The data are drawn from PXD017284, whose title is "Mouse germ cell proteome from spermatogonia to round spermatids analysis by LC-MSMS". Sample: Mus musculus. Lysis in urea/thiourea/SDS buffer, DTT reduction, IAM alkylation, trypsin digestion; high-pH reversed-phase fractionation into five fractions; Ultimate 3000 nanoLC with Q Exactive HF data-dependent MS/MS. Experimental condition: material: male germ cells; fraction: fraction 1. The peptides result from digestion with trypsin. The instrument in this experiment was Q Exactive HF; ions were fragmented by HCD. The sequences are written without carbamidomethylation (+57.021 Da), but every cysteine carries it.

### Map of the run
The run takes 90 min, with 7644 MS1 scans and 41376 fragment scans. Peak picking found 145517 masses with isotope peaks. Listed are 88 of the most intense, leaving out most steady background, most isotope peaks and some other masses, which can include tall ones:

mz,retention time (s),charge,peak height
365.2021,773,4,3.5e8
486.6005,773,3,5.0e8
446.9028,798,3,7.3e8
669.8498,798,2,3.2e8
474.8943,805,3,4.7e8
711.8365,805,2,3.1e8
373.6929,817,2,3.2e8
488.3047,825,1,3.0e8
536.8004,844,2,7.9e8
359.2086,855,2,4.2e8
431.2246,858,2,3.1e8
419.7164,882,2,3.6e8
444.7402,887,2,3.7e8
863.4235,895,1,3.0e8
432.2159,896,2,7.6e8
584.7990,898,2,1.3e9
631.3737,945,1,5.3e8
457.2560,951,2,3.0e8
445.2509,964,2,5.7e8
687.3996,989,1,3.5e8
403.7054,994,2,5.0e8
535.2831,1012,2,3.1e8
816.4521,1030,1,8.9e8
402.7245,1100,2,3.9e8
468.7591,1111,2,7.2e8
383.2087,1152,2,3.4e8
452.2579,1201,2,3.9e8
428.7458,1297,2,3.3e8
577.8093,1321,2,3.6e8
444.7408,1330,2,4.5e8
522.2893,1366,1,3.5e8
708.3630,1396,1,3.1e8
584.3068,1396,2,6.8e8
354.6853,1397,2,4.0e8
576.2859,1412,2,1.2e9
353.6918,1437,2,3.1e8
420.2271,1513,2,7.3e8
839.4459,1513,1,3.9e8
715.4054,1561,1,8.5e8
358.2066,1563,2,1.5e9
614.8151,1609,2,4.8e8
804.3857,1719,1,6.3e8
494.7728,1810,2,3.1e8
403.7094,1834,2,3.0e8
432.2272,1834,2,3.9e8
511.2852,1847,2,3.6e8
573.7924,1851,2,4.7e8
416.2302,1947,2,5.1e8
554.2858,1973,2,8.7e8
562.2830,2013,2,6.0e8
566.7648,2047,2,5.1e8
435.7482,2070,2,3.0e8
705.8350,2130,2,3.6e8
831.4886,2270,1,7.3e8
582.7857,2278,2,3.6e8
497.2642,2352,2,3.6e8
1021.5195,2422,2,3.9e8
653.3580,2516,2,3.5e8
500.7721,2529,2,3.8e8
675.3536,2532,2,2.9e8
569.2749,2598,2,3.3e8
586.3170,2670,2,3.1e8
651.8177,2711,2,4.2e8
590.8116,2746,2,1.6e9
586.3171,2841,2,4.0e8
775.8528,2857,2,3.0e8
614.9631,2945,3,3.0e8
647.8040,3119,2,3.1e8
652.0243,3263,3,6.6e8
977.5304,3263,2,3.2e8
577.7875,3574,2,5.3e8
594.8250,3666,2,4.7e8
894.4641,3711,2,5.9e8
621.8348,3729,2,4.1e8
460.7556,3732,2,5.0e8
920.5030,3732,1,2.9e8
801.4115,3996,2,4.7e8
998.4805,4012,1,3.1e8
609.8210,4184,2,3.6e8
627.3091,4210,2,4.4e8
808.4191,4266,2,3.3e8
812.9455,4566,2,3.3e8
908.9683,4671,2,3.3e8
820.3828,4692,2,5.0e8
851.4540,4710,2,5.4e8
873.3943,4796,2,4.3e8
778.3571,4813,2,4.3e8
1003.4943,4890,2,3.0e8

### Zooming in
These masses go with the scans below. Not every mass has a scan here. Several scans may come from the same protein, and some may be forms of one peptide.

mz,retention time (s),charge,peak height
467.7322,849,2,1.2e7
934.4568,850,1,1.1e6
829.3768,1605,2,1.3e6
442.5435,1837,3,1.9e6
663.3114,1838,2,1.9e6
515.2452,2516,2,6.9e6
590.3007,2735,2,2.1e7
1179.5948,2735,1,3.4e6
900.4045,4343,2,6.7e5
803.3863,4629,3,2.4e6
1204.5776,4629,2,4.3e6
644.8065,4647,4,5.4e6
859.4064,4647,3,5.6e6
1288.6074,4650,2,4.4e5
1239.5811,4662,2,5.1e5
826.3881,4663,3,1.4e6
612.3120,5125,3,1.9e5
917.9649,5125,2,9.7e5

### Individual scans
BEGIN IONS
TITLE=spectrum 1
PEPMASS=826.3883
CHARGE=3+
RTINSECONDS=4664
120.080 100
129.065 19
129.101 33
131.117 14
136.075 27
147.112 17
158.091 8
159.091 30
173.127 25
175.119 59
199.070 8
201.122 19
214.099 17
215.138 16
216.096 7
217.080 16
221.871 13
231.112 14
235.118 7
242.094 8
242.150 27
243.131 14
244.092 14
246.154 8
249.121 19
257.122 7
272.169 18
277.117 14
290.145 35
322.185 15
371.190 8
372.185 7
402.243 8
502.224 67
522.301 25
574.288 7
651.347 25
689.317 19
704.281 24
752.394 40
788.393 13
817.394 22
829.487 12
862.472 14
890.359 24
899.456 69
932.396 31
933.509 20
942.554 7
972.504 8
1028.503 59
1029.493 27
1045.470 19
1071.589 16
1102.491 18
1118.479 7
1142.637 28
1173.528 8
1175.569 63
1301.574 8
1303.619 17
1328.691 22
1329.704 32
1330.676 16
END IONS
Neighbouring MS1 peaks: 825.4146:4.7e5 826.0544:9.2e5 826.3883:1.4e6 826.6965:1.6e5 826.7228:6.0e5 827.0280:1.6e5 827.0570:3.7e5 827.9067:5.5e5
Peaks accounted for: y1 +R 175.119; y2 +F 322.185; y4 +TV 522.301; y5 +E 651.347; y6 +T 752.394; y7 +F 899.456; y8 +E 1028.503; y9 +F 1175.569; y10 +Q 1303.619; b3 +KQD 372.185; b8 932.396; b9 +L 1045.470; b10 +G 1102.491; b11 +A 1173.528; b12 +Q 1301.574; y1-NH3 158.091; b2-H2O++ 120.080; GA internal 129.065; TV-CO internal 173.127; DT-H2O internal 199.070; TV internal 201.122; QD-CO internal 216.096; DT internal 217.080; FT-H2O internal 231.112; LGA internal 242.150; QD internal 244.092; FT internal 249.121; GAQ internal 257.122; FE internal 277.117
Putative peptide: KQDQDTTDLGAQFEFTETVFR isolated at M+1 (99%)
From: BUD13 homolog (Bud13, Q8R149)

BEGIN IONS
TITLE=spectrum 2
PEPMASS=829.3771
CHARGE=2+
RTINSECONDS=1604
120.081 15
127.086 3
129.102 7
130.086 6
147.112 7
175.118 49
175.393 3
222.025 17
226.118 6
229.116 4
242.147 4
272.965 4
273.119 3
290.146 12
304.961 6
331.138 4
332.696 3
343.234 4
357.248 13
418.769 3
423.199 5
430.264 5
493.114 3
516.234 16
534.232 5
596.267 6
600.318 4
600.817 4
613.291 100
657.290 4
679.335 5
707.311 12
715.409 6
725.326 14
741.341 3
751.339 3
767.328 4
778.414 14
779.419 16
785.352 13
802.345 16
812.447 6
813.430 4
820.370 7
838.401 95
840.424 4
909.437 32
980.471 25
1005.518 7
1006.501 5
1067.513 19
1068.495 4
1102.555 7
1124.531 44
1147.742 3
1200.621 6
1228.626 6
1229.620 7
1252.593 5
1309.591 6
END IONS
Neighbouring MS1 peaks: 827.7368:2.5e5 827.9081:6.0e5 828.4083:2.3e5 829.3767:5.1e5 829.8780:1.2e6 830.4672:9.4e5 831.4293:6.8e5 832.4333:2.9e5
Peaks accounted for: y1 +R 175.118; y2 +D 290.146; y4 +PE 516.234; y5 +P 613.291; y6 +Q 741.341; y7 +P 838.401; y8 +A 909.437; y9 +A 980.471; y10 +S 1067.513; y11 +G 1124.531; y12 +Q 1252.593; y13 +G 1309.591; b6 534.232; b10 820.370; y2-NH3 273.119; y5-NH3 596.267; b4-H2O 331.138; b10-H2O 802.345; PQ internal 226.118; imm. F 120.081
Putative peptide: FGGSGQGSAAPQPPEDR (99%)
From: H/ACA ribonucleoprotein complex non-core subunit NAF1 (Naf1, Q3UMQ8)

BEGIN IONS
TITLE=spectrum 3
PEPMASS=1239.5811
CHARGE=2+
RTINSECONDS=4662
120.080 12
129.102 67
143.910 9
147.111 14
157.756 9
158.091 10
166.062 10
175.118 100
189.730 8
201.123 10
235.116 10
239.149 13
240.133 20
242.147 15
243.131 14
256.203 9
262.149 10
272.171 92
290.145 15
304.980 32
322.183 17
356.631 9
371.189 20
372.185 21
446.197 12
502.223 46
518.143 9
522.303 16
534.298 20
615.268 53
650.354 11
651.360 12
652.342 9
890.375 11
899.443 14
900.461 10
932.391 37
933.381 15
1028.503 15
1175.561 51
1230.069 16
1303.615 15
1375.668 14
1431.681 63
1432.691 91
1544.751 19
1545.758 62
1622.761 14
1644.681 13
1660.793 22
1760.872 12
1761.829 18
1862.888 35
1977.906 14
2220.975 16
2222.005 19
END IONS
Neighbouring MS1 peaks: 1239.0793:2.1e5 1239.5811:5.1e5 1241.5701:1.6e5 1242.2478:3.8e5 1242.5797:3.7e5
Peaks accounted for: y1 +R 175.118; y2 +F 322.183; y4 +TV 522.303; y7 +FTE 899.443; y8 +E 1028.503; y9 +F 1175.561; y10 +Q 1303.615; y12 +GA 1431.681; y13 +L 1544.751; y15 +TD 1760.872; b3 +KQD 372.185; b5 +QD 615.268; b8 +TTD 932.391; y1-NH3 158.091; b2-H2O 239.149; b2-NH3 240.133; prec-NH3++ 1230.069; LGA internal 242.147; imm. F 120.080; y12 iso1 1432.691; y13 iso1 1545.758
Putative peptide: KQDQDTTDLGAQFEFTETVFR isolated at M+2 (98%)
From: BUD13 homolog (Bud13, Q8R149)

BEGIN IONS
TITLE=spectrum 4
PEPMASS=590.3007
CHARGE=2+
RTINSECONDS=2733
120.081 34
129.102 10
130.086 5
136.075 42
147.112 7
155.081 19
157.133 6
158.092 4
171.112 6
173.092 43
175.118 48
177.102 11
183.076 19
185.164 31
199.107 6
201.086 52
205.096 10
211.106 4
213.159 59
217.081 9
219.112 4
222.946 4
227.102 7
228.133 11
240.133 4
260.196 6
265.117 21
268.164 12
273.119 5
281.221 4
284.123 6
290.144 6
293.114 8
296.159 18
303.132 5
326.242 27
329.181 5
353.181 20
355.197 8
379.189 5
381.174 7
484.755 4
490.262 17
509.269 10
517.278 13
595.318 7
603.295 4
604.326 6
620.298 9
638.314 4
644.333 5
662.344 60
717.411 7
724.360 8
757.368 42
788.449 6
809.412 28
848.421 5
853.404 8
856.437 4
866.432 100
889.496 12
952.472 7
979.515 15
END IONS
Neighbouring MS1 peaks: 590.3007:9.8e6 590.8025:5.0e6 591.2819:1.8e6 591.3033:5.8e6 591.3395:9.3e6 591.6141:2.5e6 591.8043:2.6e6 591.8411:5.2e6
Peaks accounted for: y1 +R 175.118; y2 +D 290.144; y4 +TV 490.262; y5++ +T 296.159; y6 +A 662.344; y7 +F 809.412; y8 +G 866.432; y9 +I 979.515; b2 +EA 201.086; y1-NH3 158.092; y2-NH3 273.119; y6-H2O 644.333; y8-H2O 848.421; b2-H2O 183.076; b4-H2O 353.181; a2 173.092; IG internal 171.112; GF-CO internal 177.102; GF internal 205.096; FA internal 219.112; imm. F 120.081
Putative peptide: EAIGFATTVDR (99%)
From: E3 ubiquitin-protein ligase UBR2 (Ubr2, Q6WKZ8)

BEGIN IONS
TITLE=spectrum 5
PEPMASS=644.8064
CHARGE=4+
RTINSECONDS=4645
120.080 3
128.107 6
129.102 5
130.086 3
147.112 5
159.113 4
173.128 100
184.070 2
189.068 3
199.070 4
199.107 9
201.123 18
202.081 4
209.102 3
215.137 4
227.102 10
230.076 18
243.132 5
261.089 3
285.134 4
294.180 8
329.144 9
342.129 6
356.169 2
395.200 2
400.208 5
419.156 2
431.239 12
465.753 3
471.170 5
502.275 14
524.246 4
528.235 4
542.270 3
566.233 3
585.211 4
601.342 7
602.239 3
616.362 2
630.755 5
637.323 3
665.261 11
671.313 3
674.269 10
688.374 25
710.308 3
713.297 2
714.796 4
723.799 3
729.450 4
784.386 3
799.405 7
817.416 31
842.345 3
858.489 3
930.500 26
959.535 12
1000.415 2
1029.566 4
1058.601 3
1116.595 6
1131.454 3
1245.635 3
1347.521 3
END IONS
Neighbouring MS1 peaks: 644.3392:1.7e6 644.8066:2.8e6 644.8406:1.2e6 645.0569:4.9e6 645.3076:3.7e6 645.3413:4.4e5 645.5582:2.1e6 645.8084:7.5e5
Peaks accounted for: y1 +K 147.112; y2 +F 294.180; y3 +H 431.239; y4 +A 502.275; y5 +V 601.342; y6 +S 688.374; y7 +E 817.416; y8 +I 930.500; y8++ 465.753; y9 +V 1029.566; y10 +S 1116.595; y11 +E 1245.635; b2 +SL 201.123; y1-H2O 129.102; y1-NH3 130.086; y7-H2O 799.405; y7-H2O++ 400.208; a2 173.128; GM internal 189.068; PE-CO internal 199.107; AH internal 209.102; IE-CO internal 215.137; PE internal 227.102; IE internal 243.132; ME internal 261.089; HF internal 285.134; PED internal 342.129; AHF internal 356.169; SVAH internal 395.200; ETGM internal 419.156; PEDE internal 471.170; PEDEN internal 585.211; imm. F 120.080
Putative peptide: SLPEDENKETGMESVIESVAHFK (99%)
From: E3 ubiquitin-protein ligase UBR2 (Ubr2, Q6WKZ8)

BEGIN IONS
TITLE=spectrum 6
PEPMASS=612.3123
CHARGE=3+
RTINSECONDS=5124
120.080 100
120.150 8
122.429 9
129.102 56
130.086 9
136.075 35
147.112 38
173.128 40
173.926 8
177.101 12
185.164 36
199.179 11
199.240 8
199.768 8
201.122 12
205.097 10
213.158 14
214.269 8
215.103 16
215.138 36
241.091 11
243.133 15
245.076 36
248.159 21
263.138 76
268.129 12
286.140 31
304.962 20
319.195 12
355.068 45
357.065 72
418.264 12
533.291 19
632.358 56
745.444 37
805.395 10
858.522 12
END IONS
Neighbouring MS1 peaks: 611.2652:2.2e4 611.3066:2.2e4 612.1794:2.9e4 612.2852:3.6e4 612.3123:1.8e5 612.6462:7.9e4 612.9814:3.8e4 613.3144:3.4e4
Peaks accounted for: y1 +K 147.112; y2 +T 248.159; y3 +A 319.195; y4 +V 418.264; y5 +D 533.291; y6 +V 632.358; y7 +I 745.444; y8 +L 858.522; b2 +VL 213.158; y1-H2O 129.102; y1-NH3 130.086; y4-NH3++ 201.122; a2 185.164; DVA internal 286.140; imm. F 120.080
Putative peptide: VLEDEFDELIVDVATK (99%)
From: Kinetochore-associated protein NSL1 homolog (Nsl1, Q8K305)

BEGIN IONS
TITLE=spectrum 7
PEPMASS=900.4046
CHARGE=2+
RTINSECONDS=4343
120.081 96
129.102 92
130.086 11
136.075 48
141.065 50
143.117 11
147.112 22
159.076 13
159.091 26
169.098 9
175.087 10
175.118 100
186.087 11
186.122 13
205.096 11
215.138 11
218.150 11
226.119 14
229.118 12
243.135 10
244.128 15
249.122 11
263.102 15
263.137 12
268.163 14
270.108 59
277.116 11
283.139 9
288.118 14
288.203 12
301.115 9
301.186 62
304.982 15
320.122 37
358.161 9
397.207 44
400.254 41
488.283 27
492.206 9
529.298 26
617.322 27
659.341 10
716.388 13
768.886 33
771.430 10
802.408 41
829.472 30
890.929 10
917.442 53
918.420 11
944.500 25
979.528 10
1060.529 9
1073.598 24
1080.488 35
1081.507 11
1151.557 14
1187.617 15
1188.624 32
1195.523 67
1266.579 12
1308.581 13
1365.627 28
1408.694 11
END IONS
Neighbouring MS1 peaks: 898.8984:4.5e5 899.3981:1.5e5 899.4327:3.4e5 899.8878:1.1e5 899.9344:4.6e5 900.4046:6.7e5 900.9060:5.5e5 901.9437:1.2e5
Peaks accounted for: y1 +K 147.112; y3 +GP 301.186; y4 +V 400.254; y5 +E 529.298; y7 +SW 802.408; y8 +N[Deamidated] 917.442; y9 +Y 1080.488; y10 +D 1195.523; y12 +GI 1365.627; b2 +GT 159.076; b3 +E 288.118; b5 +FG 492.206; y1-H2O 129.102; y1-NH3 130.086; b2-H2O 141.065; b3-H2O 270.108; FG internal 205.096; ID internal 229.118; EF-CO internal 249.122; EF internal 277.116; imm. F 120.081; imm. Y 136.075; imm. W 159.091
Putative peptide: GTEFGIDYN[Deamidated]SWEVGPK (99%)
From: Protein AAR2 homolog (Aar2, Q9D2V5)

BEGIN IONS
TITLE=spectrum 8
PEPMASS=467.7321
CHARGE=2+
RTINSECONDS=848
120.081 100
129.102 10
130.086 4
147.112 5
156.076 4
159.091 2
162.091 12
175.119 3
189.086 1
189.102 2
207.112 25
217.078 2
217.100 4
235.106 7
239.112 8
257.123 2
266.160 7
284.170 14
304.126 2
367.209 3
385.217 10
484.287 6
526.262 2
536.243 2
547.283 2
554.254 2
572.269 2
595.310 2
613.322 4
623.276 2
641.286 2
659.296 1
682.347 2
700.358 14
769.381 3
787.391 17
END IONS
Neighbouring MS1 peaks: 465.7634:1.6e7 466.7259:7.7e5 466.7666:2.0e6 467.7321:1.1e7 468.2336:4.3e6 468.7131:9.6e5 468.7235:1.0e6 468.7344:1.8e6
Peaks accounted for: y1 +K 147.112; y2 +H 284.170; y3 +T 385.217; y4 +V 484.287; y5 +E 613.322; y6 +S 700.358; y7 +S 787.391; b2 +FS 235.106; y1-H2O 129.102; y1-NH3 130.086; y2-H2O 266.160; y3-H2O 367.209; y6-H2O 682.347; y7-H2O 769.381; b3-H2O 304.126; a2 207.112; TH internal 239.112; imm. F 120.081
Putative peptide: FSSEVTHK (99%)
From: E3 ubiquitin-protein ligase UBR2 (Ubr2, Q6WKZ8)

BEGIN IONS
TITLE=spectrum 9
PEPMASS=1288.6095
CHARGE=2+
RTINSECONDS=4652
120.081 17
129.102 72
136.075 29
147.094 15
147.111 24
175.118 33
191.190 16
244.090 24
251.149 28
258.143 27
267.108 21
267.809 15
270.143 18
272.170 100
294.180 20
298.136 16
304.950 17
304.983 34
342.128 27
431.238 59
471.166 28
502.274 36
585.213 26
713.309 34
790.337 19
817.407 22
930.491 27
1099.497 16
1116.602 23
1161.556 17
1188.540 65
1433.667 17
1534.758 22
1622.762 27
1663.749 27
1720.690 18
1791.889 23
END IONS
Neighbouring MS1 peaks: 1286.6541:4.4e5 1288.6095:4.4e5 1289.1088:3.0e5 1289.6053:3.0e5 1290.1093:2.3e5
The same neutral mass as scan 5, in a different charge state and at about the same time. The peaks in common include scan 5's y1, y2, y3, y4, y7, y8 and y10.
Peaks accounted for: y1 +K 147.111; y2 +F 294.180; y3 +H 431.238; y4 +A 502.274; y7 +ESV 817.407; y8 +I 930.491; y10 +SV 1116.602; y14 1534.758; y16 +KE 1791.889; y21++ 1188.540; y1-H2O 129.102; SVA internal 258.143; PED internal 342.128; PEDE internal 471.166; PEDEN internal 585.213; PEDENK internal 713.309; imm. F 120.081
Putative peptide: SLPEDENKETGMESVIESVAHFK (90%)
From: E3 ubiquitin-protein ligase UBR2 (Ubr2, Q6WKZ8)

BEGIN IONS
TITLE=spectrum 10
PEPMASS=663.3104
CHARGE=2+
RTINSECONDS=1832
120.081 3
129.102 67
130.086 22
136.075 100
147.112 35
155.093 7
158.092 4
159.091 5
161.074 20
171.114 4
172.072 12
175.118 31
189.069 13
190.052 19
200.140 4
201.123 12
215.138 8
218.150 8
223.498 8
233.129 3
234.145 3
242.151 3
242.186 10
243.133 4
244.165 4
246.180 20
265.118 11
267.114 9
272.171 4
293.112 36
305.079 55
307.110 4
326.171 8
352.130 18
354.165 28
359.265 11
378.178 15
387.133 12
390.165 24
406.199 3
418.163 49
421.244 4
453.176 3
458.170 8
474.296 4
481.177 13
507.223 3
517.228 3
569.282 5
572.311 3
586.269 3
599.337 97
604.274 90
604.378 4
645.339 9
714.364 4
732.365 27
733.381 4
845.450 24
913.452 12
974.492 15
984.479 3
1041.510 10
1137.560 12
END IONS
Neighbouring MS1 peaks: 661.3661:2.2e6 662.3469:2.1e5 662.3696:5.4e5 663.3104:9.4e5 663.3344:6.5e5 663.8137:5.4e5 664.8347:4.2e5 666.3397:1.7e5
Peaks accounted for: y1 +K 147.112; y2 +A 218.150; y3 +C 378.178; y4 +E 507.223; y5 +P 604.274; y6 +K 732.365; y7 +L 845.450; y8 +E 974.492; y9 +Y 1137.560; y9++ 569.282; b2 +GM 189.069; b3 +Y 352.130; b4 +E 481.177; y1-H2O 129.102; y1-NH3 130.086; y2-H2O 200.140; y2-NH3 201.123; y5-H2O 586.269; y6-H2O 714.364; a2 161.074; a4 453.176; EL-CO internal 215.138; LK internal 242.186; EL internal 243.133; YE-CO internal 265.118; YE internal 293.112; PEC internal 387.133; YEL internal 406.199; PECA internal 458.170; imm. Y 136.075
Putative peptide: GMYELKPECAK (99%)
From: E3 ubiquitin-protein ligase UBR2 (Ubr2, Q6WKZ8)

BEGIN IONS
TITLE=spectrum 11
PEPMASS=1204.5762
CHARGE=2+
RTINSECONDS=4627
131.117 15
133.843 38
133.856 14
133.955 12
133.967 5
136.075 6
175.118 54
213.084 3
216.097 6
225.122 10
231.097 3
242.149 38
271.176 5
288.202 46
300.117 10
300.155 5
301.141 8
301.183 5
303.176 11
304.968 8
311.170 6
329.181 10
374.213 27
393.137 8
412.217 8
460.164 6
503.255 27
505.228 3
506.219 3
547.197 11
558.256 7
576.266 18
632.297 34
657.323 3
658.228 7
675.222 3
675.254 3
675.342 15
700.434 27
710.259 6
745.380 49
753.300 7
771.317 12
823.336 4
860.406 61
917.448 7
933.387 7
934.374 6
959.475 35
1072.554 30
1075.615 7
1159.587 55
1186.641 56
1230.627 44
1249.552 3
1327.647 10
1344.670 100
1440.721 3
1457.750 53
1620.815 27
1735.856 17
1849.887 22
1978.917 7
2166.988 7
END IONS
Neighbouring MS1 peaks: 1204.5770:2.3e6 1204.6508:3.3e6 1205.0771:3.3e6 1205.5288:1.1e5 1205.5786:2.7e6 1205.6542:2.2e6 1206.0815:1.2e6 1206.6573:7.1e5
Peaks accounted for: y1 +R 175.118; y2 +Q 303.176; y3 +A 374.213; y4 +E 503.255; y5 +E 632.297; y6 +I 745.380; y7 +D 860.406; y8 +V 959.475; y9 +L 1072.554; y10 +S 1159.587; y11 +A 1230.627; y12 +N 1344.670; y13 +I 1457.750; y14 +Y 1620.815; y15 +D 1735.856; y16 +N 1849.887; y17 +E 1978.917; y19 +ST 2166.988; b2 +LQ 242.149; b3 +S 329.181; b11 1249.552; y12-NH3 1327.647; y13-NH3 1440.721; b2-NH3 225.122; b3-H2O 311.170; b4-H2O 412.217; b7-NH3 771.317; b8-H2O 933.387; b8-NH3 934.374; a3 301.183; TE-H2O internal 213.084; QS internal 216.097; TE internal 231.097; NDY internal 393.137; TEND internal 460.164; NDYI internal 506.219; imm. Y 136.075
Putative peptide: LQSTENDYINASLVDIEEAQR (99%)
From: Tyrosine-protein phosphatase non-receptor type 2 (Ptpn2, Q06180)

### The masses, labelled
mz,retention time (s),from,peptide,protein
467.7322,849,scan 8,FSSEVTHK,Ubr2
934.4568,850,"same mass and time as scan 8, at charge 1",FSSEVTHK,Ubr2
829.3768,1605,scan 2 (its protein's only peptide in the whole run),FGGSGQGSAAPQPPEDR,Naf1 (rests on one peptide)
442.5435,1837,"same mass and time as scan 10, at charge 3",GMYELKPECAK,Ubr2
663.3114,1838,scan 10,GMYELKPECAK,Ubr2
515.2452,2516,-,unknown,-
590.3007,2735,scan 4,EAIGFATTVDR,Ubr2
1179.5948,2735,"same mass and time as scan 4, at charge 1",EAIGFATTVDR,Ubr2
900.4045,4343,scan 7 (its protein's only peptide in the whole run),GTEFGIDYN[Deamidated]SWEVGPK,Aar2 (rests on one peptide)
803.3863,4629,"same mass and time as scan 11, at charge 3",LQSTENDYINASLVDIEEAQR,Ptpn2
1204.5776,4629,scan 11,LQSTENDYINASLVDIEEAQR,Ptpn2
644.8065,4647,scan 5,SLPEDENKETGMESVIESVAHFK,Ubr2
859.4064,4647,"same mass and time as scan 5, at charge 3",SLPEDENKETGMESVIESVAHFK,Ubr2
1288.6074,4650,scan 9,SLPEDENKETGMESVIESVAHFK,Ubr2
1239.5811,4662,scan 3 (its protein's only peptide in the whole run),KQDQDTTDLGAQFEFTETVFR isolated at M+2,Bud13 (rests on one peptide)
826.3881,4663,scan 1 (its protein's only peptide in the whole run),KQDQDTTDLGAQFEFTETVFR isolated at M+1,Bud13 (rests on one peptide)
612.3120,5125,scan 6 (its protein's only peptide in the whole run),VLEDEFDELIVDVATK,Nsl1 (rests on one peptide)
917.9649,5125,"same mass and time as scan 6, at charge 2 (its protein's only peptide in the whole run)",VLEDEFDELIVDVATK,Nsl1 (rests on one peptide)

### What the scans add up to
- Scans 4, 5, 8, 9 and 10: 4 peptides of E3 ubiquitin-protein ligase UBR2 (Ubr2, Q6WKZ8). These scans cover residues 256-266, 733-740, 799-821 and 829-839 of its 1755 residues.